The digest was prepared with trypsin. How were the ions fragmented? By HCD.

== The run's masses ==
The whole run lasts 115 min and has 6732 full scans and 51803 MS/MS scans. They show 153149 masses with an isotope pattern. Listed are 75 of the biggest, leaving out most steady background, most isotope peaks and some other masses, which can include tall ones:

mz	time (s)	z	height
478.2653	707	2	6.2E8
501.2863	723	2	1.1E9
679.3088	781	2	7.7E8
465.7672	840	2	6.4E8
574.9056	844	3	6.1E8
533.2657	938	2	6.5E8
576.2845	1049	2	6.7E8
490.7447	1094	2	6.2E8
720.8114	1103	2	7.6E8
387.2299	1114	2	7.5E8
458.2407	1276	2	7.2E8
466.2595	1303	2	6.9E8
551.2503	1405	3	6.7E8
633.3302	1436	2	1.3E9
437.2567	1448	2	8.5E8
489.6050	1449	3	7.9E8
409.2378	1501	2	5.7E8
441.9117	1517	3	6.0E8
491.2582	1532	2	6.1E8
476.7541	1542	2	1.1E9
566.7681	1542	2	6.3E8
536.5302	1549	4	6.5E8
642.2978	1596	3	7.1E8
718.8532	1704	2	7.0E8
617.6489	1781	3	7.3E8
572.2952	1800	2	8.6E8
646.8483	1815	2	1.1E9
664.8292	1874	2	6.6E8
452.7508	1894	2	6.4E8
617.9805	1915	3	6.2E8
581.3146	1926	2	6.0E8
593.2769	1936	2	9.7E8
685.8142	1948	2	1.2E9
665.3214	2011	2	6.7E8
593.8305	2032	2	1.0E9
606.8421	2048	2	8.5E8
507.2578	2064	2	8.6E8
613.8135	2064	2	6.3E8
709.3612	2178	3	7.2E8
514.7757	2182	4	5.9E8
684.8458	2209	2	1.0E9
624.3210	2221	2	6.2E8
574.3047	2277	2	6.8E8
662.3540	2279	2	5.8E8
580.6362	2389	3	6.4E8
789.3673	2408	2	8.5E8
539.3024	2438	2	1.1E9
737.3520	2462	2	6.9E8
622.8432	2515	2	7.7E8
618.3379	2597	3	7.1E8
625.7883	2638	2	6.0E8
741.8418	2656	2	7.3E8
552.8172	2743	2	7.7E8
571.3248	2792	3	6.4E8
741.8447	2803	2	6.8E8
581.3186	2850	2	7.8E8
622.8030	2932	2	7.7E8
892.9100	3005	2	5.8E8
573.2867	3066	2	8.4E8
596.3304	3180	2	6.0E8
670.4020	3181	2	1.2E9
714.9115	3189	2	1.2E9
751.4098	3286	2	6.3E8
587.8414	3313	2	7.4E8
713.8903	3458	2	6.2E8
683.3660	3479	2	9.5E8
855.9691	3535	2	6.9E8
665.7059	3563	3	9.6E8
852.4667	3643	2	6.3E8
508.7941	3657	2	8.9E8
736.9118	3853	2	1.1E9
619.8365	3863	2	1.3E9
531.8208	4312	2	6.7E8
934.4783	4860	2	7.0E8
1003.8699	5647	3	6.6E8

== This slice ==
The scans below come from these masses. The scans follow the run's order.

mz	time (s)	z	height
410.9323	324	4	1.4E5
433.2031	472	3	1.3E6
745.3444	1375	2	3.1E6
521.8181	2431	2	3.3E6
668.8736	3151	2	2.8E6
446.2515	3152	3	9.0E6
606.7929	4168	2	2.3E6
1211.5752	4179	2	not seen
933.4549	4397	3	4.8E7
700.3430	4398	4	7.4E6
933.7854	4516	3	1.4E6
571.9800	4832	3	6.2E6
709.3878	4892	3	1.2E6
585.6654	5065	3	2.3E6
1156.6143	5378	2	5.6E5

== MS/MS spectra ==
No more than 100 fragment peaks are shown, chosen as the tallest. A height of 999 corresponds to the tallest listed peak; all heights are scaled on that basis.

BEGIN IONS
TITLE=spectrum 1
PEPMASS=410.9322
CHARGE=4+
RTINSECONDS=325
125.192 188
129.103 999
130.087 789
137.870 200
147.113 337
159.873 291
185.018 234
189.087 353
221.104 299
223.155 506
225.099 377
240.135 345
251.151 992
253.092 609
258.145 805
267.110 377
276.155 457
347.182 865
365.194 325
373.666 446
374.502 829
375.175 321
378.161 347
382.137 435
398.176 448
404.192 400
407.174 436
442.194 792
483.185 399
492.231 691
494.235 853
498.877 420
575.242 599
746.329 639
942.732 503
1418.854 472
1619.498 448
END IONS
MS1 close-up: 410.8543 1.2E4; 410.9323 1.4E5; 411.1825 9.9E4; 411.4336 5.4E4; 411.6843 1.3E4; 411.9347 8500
Interpreted peaks:
147.113: y(1) +K
276.155: y(2) +E
492.231: y(4) +SE
251.151: b(2) +HL
365.194: b(3) +N
494.235: b(4) +E
746.329: b(6) +HD
373.666: b(6)++
442.194: b(7)++ +H
575.242: b(9)++ +EH
498.877: b(12)+++ +SEE
129.103: y(1)-H2O
130.087: y(1)-NH3
258.145: y(2)-H2O
347.182: b(3)-H2O
223.155: a(2)
225.099: HS internal
253.092: HD internal
267.110: EH internal
382.137: EHD internal
483.185: EHSE internal
Proposed sequence: HLNEHDHEHSEEK
ID confidence: 99%

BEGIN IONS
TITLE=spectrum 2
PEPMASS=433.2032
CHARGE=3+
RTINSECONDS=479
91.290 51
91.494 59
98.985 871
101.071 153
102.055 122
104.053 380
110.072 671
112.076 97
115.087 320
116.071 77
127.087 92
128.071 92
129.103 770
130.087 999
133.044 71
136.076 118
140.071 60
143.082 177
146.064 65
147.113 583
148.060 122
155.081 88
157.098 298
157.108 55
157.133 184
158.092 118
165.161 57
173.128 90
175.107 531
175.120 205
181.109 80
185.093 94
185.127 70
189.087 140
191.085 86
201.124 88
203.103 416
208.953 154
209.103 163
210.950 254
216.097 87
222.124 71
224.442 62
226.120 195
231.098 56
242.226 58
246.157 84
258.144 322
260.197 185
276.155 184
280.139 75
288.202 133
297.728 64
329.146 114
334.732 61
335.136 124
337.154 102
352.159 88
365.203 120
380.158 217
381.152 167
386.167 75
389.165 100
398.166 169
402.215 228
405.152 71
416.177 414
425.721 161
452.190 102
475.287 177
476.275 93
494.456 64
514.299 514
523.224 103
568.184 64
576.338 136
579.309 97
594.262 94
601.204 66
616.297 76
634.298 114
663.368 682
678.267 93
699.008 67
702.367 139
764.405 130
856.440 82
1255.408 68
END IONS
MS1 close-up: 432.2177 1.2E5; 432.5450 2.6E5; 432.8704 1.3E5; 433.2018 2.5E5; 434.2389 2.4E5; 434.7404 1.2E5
Interpreted peaks: nothing assigned
Proposed sequence: no confident match

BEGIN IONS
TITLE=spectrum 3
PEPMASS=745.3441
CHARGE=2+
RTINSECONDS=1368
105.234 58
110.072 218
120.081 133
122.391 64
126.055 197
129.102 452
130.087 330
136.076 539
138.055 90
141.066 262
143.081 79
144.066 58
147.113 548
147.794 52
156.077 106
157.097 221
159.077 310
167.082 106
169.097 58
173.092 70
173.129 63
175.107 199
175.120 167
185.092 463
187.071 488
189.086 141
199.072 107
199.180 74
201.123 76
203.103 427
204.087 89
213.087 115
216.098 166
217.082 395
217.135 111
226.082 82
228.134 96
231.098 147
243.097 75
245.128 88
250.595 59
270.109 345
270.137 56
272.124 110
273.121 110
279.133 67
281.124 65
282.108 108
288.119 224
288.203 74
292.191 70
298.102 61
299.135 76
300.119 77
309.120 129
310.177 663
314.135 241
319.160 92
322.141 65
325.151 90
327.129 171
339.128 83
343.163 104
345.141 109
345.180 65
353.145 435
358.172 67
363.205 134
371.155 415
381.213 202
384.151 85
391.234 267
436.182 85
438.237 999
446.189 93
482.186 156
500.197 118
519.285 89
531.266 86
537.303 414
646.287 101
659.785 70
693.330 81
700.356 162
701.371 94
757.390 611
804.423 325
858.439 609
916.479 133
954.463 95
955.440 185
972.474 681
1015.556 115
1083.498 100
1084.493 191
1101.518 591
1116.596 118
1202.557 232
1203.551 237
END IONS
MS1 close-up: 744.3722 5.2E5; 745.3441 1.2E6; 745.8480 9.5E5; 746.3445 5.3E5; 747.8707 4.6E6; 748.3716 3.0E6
Interpreted peaks:
147.113: y(1) +K
310.177: y(2) +Y
381.213: y(3) +A
438.237: y(4) +G
537.303: y(5) +V
700.356: y(6) +Y
757.390: y(7) +G
858.439: y(8) +T
972.474: y(9) +N
1101.518: y(10) +E
1202.557: y(11) +T
187.071: b(2) +AD
288.119: b(3) +T
129.102: y(1)-H2O
130.087: y(1)-NH3
363.205: y(3)-H2O
954.463: y(9)-H2O
955.440: y(9)-NH3
1083.498: y(10)-H2O
1084.493: y(10)-NH3
270.109: b(3)-H2O
371.155: b(4)-H2O
500.197: b(5)-H2O
159.077: a(2)
157.097: VG internal
175.107: TT-CO internal
185.092: TT-H2O internal
189.086: DT-CO internal
199.072: DT-H2O internal
203.103: TT internal
213.087: TE-H2O internal
216.098: NT internal
217.082: DT internal
228.134: VGA internal
231.098: TE internal
273.121: NTG internal
322.141: TGY internal
327.129: TEN-H2O internal
345.141: TEN internal
436.182: NTGY internal
446.189: TTEN internal
136.076: immonium Y
1203.551: y(11) iso1
Proposed sequence: ADTTENTGYVGAYK
ID confidence: 99%

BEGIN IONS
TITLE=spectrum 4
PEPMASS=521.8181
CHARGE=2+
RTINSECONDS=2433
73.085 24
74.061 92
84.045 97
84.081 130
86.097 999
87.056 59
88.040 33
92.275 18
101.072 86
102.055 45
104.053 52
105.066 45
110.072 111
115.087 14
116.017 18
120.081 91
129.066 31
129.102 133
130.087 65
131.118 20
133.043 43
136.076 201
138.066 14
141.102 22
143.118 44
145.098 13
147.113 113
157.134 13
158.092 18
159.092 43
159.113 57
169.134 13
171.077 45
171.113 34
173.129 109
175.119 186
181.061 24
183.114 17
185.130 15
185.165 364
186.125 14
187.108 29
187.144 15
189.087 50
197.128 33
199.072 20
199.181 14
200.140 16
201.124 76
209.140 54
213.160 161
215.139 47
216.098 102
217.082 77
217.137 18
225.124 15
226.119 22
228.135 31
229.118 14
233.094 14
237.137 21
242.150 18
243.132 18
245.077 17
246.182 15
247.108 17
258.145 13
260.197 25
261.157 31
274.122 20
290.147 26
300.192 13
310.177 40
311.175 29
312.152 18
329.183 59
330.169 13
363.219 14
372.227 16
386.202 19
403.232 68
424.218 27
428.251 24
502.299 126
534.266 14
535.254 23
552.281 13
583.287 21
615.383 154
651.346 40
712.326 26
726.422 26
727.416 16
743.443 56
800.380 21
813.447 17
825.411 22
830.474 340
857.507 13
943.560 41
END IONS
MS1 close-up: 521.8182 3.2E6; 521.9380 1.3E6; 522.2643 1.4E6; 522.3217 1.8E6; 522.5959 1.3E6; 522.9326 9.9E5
Interpreted peaks:
175.119: y(1) +R
290.147: y(2) +D
403.232: y(3) +L
502.299: y(4) +V
615.383: y(5) +L
743.443: y(6) +Q
372.227: y(6)++
830.474: y(7) +S
943.560: y(8) +L
213.160: b(2) +VL
300.192: b(3) +S
428.251: b(4) +Q
158.092: y(1)-NH3
386.202: y(3)-NH3
726.422: y(6)-NH3
363.219: y(6)-H2O++
813.447: y(7)-NH3
185.165: a(2)
173.129: LS-CO internal
183.114: LS-H2O internal
201.124: LS internal
216.098: SQ internal
229.118: LD internal
242.150: QL internal
311.175: LSQ-H2O internal
329.183: LSQ internal
84.045: immonium Q-NH3
86.097: immonium L/I
88.040: immonium D
101.072: immonium Q
Proposed sequence: VLSQLVLDR
ID confidence: 99%

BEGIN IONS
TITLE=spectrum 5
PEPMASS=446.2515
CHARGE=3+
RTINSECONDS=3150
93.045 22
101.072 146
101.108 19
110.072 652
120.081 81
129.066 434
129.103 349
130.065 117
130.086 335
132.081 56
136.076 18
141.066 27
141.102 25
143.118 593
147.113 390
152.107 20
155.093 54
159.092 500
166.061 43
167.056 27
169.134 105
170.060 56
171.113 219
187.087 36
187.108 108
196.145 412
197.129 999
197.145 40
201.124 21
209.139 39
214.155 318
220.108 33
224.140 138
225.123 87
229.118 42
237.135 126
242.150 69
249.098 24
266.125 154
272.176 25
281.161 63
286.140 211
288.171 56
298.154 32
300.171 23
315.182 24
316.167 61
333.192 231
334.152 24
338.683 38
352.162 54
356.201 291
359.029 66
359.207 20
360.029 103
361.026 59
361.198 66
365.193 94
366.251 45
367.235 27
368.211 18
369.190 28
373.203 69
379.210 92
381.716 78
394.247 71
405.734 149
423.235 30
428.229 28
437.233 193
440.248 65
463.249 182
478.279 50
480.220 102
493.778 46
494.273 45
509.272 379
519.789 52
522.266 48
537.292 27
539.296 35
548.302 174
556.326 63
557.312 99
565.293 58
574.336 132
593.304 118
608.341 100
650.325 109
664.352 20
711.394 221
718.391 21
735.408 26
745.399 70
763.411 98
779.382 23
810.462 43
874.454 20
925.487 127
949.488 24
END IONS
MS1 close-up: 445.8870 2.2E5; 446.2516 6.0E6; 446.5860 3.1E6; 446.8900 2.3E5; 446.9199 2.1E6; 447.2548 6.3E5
Interpreted peaks:
147.113: y(1) +K
333.192: y(2) +W
574.336: y(4) +QL
711.394: y(5) +H
356.201: y(5)++
810.462: y(6) +V
405.734: y(6)++
925.487: y(7) +D
463.249: y(7)++
519.789: y(8)++ +L
548.302: y(9)++ +G
242.150: b(2) +QI
763.411: b(7)
129.103: y(1)-H2O
130.086: y(1)-NH3
315.182: y(2)-H2O
316.167: y(2)-NH3
556.326: y(4)-H2O
557.312: y(4)-NH3
539.296: y(9)-H2O++
224.140: b(2)-H2O
225.123: b(2)-NH3
281.161: b(3)-H2O
394.247: b(4)-H2O
509.272: b(5)-H2O
608.341: b(6)-H2O
745.399: b(7)-H2O
373.203: b(7)-H2O++
437.233: b(8)-H2O++
493.778: b(9)-H2O++
101.072: a(1)
214.155: a(2)
440.248: parent-H2O+++
143.118: IG-CO internal
171.113: IG internal
201.124: LD-CO internal
209.139: VH-CO internal
229.118: LD internal
237.135: VH internal
266.125: HQ internal
272.176: LW-CO internal
286.140: GLD internal
300.171: LW internal
352.162: DVH internal
365.193: VHQ internal
379.210: HQL internal
428.229: QLW internal
478.279: VHQL internal
480.220: DVHQ internal
101.108: immonium K
110.072: immonium H
159.092: immonium W
Proposed sequence: QIGLDVHQLWK
ID confidence: 99%

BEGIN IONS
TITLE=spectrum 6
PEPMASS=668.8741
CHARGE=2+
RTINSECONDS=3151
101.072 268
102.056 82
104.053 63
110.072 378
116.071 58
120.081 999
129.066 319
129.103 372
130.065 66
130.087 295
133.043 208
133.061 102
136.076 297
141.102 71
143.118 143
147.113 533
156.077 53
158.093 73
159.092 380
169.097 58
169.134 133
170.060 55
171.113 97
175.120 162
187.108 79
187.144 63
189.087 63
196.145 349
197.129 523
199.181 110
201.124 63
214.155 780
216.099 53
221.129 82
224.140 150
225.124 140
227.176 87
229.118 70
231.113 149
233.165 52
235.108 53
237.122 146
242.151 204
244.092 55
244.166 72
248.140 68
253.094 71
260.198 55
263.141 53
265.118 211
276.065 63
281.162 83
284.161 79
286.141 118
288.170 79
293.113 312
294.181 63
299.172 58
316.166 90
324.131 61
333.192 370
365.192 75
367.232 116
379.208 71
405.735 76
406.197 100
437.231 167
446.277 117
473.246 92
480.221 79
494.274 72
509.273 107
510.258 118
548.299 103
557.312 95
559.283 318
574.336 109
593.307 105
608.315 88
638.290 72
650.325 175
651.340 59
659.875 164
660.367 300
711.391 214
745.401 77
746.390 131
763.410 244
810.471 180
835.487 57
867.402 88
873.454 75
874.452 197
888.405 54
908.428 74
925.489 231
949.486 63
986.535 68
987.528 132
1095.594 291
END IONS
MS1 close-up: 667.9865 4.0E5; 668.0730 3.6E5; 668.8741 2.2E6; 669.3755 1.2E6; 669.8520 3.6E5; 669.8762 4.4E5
Same neutral mass as scan 5, at another charge and at about the same time. Shared peaks include that scan's y(1), y(2), y(4), y(5), y(6), y(6)++, y(7) and y(9)++.
Interpreted peaks:
147.113: y(1) +K
333.192: y(2) +W
446.277: y(3) +L
574.336: y(4) +Q
711.391: y(5) +H
810.471: y(6) +V
405.735: y(6)++
925.489: y(7) +D
1095.594: y(9) +GL
548.299: y(9)++
242.151: b(2) +QI
299.172: b(3) +G
763.410: b(7)
129.103: y(1)-H2O
130.087: y(1)-NH3
316.166: y(2)-NH3
557.312: y(4)-NH3
224.140: b(2)-H2O
225.124: b(2)-NH3
281.162: b(3)-H2O
509.273: b(5)-H2O
510.258: b(5)-NH3
745.401: b(7)-H2O
746.390: b(7)-NH3
873.454: b(8)-H2O
874.452: b(8)-NH3
437.231: b(8)-H2O++
986.535: b(9)-H2O
987.528: b(9)-NH3
101.072: a(1)
214.155: a(2)
659.875: parent-H2O++
660.367: parent-NH3++
143.118: IG-CO internal
171.113: IG internal
201.124: LD-CO internal
229.118: LD internal
286.141: GLD internal
365.192: VHQ internal
379.208: HQL internal
480.221: DVHQ internal
110.072: immonium H
159.092: immonium W
Proposed sequence: QIGLDVHQLWK
ID confidence: 99%

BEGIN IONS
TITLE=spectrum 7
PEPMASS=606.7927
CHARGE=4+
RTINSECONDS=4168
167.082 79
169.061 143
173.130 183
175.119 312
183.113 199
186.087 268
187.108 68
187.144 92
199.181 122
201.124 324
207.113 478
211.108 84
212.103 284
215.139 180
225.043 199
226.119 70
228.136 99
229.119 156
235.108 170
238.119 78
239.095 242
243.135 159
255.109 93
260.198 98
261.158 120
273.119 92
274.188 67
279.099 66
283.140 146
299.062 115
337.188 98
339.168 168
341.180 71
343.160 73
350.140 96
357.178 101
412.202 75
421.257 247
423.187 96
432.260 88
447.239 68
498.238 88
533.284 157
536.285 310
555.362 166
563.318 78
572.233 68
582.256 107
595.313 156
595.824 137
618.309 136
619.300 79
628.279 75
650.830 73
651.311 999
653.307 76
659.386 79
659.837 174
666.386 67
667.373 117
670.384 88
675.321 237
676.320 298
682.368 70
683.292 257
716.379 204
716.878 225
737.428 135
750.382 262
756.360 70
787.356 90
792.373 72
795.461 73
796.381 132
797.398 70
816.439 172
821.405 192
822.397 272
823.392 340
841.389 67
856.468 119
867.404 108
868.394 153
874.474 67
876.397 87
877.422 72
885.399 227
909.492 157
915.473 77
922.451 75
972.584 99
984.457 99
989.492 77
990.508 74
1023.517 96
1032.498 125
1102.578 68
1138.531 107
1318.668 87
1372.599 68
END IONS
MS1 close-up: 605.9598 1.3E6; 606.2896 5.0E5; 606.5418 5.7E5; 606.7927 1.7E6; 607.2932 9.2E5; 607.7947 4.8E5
Interpreted peaks:
175.119: y(1) +R
274.188: y(2) +V
421.257: y(3) +F
536.285: y(4) +D
651.311: y(5) +D
750.382: y(6) +V
235.108: b(2) +AY
350.140: b(3) +D
877.422: b(17)-H2O++
207.113: a(2)
283.140: PNA internal
Proposed sequence: AYDGVGDFVHETVPNAVDDFVR isolated at M+2
ID confidence: 90%

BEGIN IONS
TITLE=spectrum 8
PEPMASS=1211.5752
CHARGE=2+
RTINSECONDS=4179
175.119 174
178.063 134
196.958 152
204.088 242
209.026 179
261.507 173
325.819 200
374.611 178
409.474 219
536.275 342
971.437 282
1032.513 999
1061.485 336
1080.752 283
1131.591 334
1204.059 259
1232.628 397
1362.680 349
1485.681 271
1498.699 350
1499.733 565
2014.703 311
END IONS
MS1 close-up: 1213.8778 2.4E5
Interpreted peaks:
175.119: y(1) +R
536.275: y(4) +DFV
1032.513: y(9)
1131.591: y(10) +V
1232.628: y(11) +T
1498.699: y(13) +HE
1061.485: b(10)
Proposed sequence: AYDGVGDFVHETVPNAVDDFVR
ID confidence: 90%

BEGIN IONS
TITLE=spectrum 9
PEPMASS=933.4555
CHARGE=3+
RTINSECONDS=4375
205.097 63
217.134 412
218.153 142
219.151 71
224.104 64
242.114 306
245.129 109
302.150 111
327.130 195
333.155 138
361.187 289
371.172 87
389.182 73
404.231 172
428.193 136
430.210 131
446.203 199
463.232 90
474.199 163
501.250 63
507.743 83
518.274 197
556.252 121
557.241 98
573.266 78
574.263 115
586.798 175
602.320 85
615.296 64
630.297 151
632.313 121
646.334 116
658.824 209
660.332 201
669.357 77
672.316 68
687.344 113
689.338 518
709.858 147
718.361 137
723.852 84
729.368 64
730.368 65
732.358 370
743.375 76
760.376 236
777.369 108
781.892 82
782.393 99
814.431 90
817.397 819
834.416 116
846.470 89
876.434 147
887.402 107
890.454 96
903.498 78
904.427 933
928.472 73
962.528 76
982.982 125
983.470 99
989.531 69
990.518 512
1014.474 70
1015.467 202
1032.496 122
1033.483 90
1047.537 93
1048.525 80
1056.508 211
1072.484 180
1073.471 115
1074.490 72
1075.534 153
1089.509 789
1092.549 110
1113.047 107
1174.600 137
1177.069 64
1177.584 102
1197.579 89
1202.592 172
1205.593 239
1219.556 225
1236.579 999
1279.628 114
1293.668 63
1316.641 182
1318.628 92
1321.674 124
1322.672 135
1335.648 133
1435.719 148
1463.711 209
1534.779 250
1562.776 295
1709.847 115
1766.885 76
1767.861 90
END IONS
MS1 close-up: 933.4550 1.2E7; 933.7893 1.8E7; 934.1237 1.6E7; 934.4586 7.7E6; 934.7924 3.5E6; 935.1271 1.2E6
Interpreted peaks:
218.153: y(2) +AK
404.231: y(3) +W
518.274: y(4) +N
632.313: y(5) +N
689.338: y(6) +G
760.376: y(7) +A
817.397: y(8) +G
904.427: y(9) +S
1032.496: y(10) +Q
1089.509: y(11) +G
1236.579: y(12) +F
1335.648: y(13) +V
982.982: y(18)++
1056.508: y(19)++ +F
1113.047: y(20)++ +L
1177.069: y(21)++ +Q
1205.593: y(22)++ +G
242.114: b(3) +SGP
389.182: b(4) +F
446.203: b(5) +G
574.263: b(6) +Q
687.344: b(7) +L
834.416: b(8) +F
990.518: b(9) +R
1202.592: b(11) +PD
1316.641: b(12) +N
658.824: b(12)++
1463.711: b(13) +F
732.358: b(13)++
1562.776: b(14) +V
781.892: b(14)++
1709.847: b(15) +F
501.250: y(4)-NH3
615.296: y(5)-NH3
672.316: y(6)-NH3
887.402: y(9)-NH3
1014.474: y(10)-H2O
1015.467: y(10)-NH3
507.743: y(10)-H2O++
1072.484: y(11)-NH3
1219.556: y(12)-NH3
1318.628: y(13)-NH3
224.104: b(3)-H2O
371.172: b(4)-H2O
428.193: b(5)-H2O
556.252: b(6)-H2O
557.241: b(6)-NH3
723.852: b(13)-NH3++
361.187: a(4)
962.528: a(9)
1174.600: a(11)
1435.719: a(13)
1534.779: a(14)
205.097: FG internal
217.134: PF-CO internal
245.129: PF internal
302.150: GPF internal
327.130: PDN internal
333.155: FGQ internal
430.210: PFGQ internal
474.199: PDNF internal
573.266: PDNFV internal
782.393: b(14)++ iso1
Proposed sequence: SGPFGQLFRPDNFVFGQSGAGNNWAK
ID confidence: 60%
Lower-ranked matches: SGPFGQIFRPDNFVFGQSGAGNNWAK - 35%

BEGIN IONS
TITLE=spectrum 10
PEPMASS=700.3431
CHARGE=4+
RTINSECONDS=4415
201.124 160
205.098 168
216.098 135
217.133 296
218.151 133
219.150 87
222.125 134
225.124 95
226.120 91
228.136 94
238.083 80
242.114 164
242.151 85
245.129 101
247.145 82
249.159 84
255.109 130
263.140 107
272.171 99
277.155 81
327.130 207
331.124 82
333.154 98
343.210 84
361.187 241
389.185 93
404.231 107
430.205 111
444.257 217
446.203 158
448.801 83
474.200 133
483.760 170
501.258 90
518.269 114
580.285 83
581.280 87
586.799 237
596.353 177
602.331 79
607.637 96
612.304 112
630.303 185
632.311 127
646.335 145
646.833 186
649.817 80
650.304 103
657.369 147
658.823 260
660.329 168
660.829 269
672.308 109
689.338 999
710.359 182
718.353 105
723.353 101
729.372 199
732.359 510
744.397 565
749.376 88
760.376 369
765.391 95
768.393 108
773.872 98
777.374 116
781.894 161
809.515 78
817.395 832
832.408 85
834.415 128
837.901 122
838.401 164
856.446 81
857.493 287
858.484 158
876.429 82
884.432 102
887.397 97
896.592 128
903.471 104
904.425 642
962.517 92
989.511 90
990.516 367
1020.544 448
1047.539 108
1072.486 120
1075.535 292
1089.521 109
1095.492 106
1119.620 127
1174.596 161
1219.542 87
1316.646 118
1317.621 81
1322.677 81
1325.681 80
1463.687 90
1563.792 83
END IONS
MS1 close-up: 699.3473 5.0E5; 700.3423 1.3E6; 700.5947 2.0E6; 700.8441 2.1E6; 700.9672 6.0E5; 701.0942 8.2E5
Interpreted peaks:
218.151: y(2) +AK
404.231: y(3) +W
518.269: y(4) +N
632.311: y(5) +N
689.338: y(6) +G
760.376: y(7) +A
817.395: y(8) +G
904.425: y(9) +S
1089.521: y(11) +GQ
242.114: b(3) +SGP
389.185: b(4) +F
446.203: b(5) +G
834.415: b(8) +QLF
990.516: b(9) +R
1316.646: b(12) +PDN
658.823: b(12)++
1463.687: b(13) +F
732.359: b(13)++
781.894: b(14)++ +V
201.124: y(2)-NH3
672.308: y(6)-NH3
887.397: y(9)-NH3
1072.486: y(11)-NH3
1219.542: y(12)-NH3
1317.621: y(13)-H2O
649.817: b(12)-H2O++
650.304: b(12)-NH3++
723.353: b(13)-H2O++
361.187: a(4)
962.517: a(9)
216.098: SGA internal
327.130: PDN internal
333.154: FGQ internal
474.200: PDNF internal
Proposed sequence: SGPFGQLFRPDNFVFGQSGAGNNWAK
ID confidence: 60%
Lower-ranked matches: SGPFGQIFRPDNFVFGQSGAGNNWAK - 35%

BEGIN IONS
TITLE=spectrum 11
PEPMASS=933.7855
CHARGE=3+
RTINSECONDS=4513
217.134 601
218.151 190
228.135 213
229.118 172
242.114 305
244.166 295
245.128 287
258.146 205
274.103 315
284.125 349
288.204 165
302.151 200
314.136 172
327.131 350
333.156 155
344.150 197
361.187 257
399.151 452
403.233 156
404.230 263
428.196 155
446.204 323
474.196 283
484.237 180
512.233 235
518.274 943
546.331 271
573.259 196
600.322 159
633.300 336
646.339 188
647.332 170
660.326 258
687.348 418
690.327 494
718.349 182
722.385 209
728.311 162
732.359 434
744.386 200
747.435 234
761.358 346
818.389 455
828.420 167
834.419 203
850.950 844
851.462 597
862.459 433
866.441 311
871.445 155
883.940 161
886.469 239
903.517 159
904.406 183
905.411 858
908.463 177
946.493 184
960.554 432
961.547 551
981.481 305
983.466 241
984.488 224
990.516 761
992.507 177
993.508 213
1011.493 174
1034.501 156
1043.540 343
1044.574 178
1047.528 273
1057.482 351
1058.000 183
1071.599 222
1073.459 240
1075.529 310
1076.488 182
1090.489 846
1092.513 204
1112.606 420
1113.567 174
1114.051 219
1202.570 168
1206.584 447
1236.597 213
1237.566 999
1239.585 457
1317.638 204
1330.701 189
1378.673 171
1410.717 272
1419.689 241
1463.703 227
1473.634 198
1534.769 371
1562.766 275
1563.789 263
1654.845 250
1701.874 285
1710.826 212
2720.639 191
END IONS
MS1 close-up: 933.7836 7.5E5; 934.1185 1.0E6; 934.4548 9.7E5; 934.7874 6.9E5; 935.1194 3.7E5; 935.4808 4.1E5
Interpreted peaks:
218.151: y(2) +AK
404.230: y(3) +W
518.274: y(4) +N
633.300: y(5) +N[Deamidated]
690.327: y(6) +G
761.358: y(7) +A
818.389: y(8) +G
905.411: y(9) +S
1090.489: y(11) +GQ
1237.566: y(12) +F
983.466: y(18)++
242.114: b(3) +SGP
446.204: b(5) +FG
687.348: b(7) +QL
834.419: b(8) +F
990.516: b(9) +R
1463.703: b(13)
732.359: b(13)++
1562.766: b(14) +V
883.940: b(16)++ +FG
1073.459: y(11)-NH3
428.196: b(5)-H2O
1011.493: b(19)-NH3++
302.151: GPF internal
327.131: PDN internal
333.156: FGQ internal
361.187: NFV internal
474.196: PDNF internal
Proposed sequence: SGPFGQLFRPDNFVFGQSGAGN[Deamidated]NWAK
ID confidence: 60%
Lower-ranked matches: SGPFGQIFRPDNFVFGQSGAGN[Deamidated]NWAK - 35%

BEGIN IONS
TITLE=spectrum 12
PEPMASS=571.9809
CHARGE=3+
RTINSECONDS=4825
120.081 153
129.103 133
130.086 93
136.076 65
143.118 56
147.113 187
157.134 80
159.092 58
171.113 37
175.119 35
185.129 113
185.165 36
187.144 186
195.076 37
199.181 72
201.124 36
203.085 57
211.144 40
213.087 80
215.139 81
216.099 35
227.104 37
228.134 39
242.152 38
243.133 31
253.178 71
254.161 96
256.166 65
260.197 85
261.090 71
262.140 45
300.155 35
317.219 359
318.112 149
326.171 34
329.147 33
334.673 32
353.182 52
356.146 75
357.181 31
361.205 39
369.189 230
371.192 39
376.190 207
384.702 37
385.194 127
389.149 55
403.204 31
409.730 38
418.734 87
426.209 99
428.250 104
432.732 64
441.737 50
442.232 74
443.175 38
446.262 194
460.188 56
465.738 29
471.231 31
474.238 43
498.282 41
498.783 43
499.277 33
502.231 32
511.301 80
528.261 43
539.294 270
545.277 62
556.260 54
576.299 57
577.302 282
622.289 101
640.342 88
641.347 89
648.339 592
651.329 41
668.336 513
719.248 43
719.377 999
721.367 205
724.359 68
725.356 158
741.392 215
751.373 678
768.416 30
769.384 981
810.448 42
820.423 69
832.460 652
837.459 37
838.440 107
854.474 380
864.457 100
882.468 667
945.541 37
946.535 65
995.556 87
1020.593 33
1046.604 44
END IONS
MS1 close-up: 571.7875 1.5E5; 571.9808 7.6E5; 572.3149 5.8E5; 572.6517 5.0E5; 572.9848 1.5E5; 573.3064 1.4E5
Interpreted peaks:
147.113: y(1) +K
260.197: y(2) +L
317.219: y(3) +G
446.262: y(4) +E
577.302: y(5) +M
648.339: y(6) +A
719.377: y(7) +A
832.460: y(8) +I
945.541: y(9) +I
254.161: b(2) +RP
369.189: b(3) +D
426.209: b(4) +G
539.294: b(5) +L
668.336: b(6) +E
334.673: b(6)++
769.384: b(7) +T
385.194: b(7)++
882.468: b(8) +I
441.737: b(8)++
995.556: b(9) +I
498.282: b(9)++
129.103: y(1)-H2O
130.086: y(1)-NH3
428.250: y(4)-H2O
751.373: b(7)-H2O
376.190: b(7)-H2O++
864.457: b(8)-H2O
432.732: b(8)-H2O++
511.301: a(5)
640.342: a(6)
741.392: a(7)
854.474: a(8)
143.118: GL-CO internal
157.134: IA-CO internal
171.113: GL internal
185.129: IA internal
187.144: TI-CO internal
203.085: AM internal
213.087: PD internal
215.139: TI internal
243.133: LE internal
256.166: IAA internal
261.090: ME internal
300.155: GLE internal
318.112: MEG internal
389.149: AMEG internal
498.783: b(9)++ iso1
Proposed sequence: RPDGLETIIAAMEGLK
ID confidence: 99%

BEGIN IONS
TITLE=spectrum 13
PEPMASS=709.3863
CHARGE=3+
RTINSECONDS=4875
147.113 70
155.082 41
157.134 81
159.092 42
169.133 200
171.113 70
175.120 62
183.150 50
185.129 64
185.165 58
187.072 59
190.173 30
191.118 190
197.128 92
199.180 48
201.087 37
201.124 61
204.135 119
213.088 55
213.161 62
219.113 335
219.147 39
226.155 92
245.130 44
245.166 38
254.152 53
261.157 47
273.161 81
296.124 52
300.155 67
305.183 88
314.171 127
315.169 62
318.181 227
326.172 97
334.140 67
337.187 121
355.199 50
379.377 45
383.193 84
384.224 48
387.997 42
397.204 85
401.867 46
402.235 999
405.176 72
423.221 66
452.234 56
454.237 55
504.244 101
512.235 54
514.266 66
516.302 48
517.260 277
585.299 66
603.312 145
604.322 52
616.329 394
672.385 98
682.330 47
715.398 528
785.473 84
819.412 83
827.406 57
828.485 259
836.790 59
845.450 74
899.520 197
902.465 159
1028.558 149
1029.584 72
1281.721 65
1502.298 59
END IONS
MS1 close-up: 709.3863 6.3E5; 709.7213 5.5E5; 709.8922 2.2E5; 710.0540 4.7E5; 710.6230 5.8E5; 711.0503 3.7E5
Interpreted peaks:
147.113: y(1) +K
204.135: y(2) +G
305.183: y(3) +T
402.235: y(4) +P
517.260: y(5) +D
616.329: y(6) +V
715.398: y(7) +V
828.485: y(8) +I
899.520: y(9) +A
1028.558: y(10) +E
1281.721: y(13) +GPV
219.113: b(2) +FA
318.181: b(3) +V
603.312: b(6) +VDA
845.450: b(8) +IE
902.465: b(9) +G
384.224: y(4)-H2O
300.155: y(6)-NH3++
604.322: y(12)-NH3++
514.266: b(5)-H2O
585.299: b(6)-H2O
191.118: a(2)
155.082: GP internal
157.134: AI-CO internal
169.133: PV-CO internal
171.113: AV internal
185.129: AI internal
185.165: IV-CO internal
187.072: DA internal
197.128: PV internal
201.087: EA internal
213.088: DP internal
213.161: IV internal
254.152: GPV internal
314.171: VVD internal
326.172: PVE internal
383.193: EGPV internal
Proposed sequence: FAVVDAIEGPVEAIVVDPTGK
ID confidence: 99%

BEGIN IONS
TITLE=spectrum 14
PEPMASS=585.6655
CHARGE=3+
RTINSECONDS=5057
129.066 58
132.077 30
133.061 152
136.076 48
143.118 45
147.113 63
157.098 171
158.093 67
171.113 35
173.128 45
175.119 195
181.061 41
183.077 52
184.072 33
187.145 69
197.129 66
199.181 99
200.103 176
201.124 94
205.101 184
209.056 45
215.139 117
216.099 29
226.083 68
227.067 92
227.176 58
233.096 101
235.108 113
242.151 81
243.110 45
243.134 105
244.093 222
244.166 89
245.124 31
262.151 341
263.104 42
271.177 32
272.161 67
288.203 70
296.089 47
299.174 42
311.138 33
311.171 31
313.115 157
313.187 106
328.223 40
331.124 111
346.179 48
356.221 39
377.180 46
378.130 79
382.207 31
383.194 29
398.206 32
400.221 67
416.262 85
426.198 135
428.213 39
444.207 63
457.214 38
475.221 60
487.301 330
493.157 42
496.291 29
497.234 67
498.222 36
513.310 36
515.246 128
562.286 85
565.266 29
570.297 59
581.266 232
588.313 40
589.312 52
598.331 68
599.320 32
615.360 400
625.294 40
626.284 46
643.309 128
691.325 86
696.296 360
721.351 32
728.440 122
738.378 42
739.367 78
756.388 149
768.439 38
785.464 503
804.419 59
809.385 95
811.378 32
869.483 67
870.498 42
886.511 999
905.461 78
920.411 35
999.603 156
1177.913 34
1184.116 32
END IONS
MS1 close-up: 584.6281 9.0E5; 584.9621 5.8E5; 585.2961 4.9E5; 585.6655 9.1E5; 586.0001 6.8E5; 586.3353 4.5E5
Interpreted peaks:
175.119: y(1) +R
288.203: y(2) +I
416.262: y(3) +Q
487.301: y(4) +A
615.360: y(5) +Q
728.440: y(6) +L
785.464: y(7) +G
886.511: y(8) +T
999.603: y(9) +I
244.093: b(2) +DQ
331.124: b(3) +S
444.207: b(4) +L
515.246: b(5) +A
643.309: b(6) +Q
756.388: b(7) +L
869.483: b(8) +I
158.093: y(1)-NH3
271.177: y(2)-NH3
598.331: y(5)-NH3
768.439: y(7)-NH3
226.083: b(2)-H2O
227.067: b(2)-NH3
313.115: b(3)-H2O
426.198: b(4)-H2O
497.234: b(5)-H2O
498.222: b(5)-NH3
625.294: b(6)-H2O
626.284: b(6)-NH3
738.378: b(7)-H2O
739.367: b(7)-NH3
216.099: a(2)
143.118: GL-CO internal
171.113: GL internal
173.128: SL-CO internal
187.145: IT-CO internal
197.129: IT-H2O internal
199.181: LI-CO internal
200.103: AQ internal
201.124: SL internal
215.139: IT internal
227.176: LI internal
242.151: QL internal
272.161: SLA internal
299.174: GLQ internal
313.187: LAQ internal
328.223: LIT internal
400.221: QSLA internal
Proposed sequence: DQSLAQLITGLQAQIR
ID confidence: 99%

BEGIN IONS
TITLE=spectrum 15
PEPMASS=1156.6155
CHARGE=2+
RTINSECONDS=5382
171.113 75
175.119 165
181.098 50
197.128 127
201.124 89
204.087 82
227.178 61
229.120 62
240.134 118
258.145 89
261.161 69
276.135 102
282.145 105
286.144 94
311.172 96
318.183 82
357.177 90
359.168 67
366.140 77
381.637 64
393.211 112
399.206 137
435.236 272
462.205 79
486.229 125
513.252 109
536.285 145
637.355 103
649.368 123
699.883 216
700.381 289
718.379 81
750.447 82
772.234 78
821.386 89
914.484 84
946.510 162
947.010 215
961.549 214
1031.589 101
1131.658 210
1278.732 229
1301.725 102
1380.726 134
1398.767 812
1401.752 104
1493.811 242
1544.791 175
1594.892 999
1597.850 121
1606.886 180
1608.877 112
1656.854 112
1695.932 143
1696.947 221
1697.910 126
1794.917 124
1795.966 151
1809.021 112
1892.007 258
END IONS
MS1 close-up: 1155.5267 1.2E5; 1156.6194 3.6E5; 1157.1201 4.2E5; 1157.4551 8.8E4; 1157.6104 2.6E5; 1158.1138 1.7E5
Interpreted peaks:
175.119: y(1) +R
435.236: y(3) +PY
536.285: y(4) +T
649.368: y(5) +L
961.549: y(8) +AQL
1131.658: y(10) +GI
1278.732: y(11) +F
1493.811: y(13) +NT
1606.886: y(14) +L
1892.007: y(17) +PGM
946.510: y(17)++
201.124: b(2) +IS
258.145: b(3) +G
240.134: b(3)-H2O
318.183: FGI internal
399.206: PGML internal
513.252: PGMLN internal
947.010: y(17)++ iso1
Proposed sequence: ISGYPGMLNTFGIAQLLTPYR
ID confidence: 99%

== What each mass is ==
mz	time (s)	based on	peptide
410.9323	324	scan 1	HLNEHDHEHSEEK
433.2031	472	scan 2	no label
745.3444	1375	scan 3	ADTTENTGYVGAYK
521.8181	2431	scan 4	VLSQLVLDR
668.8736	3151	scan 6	QIGLDVHQLWK
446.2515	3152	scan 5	QIGLDVHQLWK
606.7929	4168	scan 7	AYDGVGDFVHETVPNAVDDFVR isolated at M+2
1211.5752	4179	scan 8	AYDGVGDFVHETVPNAVDDFVR
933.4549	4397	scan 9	SGPFGQLFRPDNFVFGQSGAGNNWAK (I or L uncertain)
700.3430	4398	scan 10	SGPFGQLFRPDNFVFGQSGAGNNWAK (I or L uncertain)
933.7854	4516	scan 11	SGPFGQLFRPDNFVFGQSGAGN[Deamidated]NWAK (I or L uncertain)
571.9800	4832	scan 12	RPDGLETIIAAMEGLK
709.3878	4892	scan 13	FAVVDAIEGPVEAIVVDPTGK
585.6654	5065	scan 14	DQSLAQLITGLQAQIR
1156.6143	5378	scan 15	ISGYPGMLNTFGIAQLLTPYR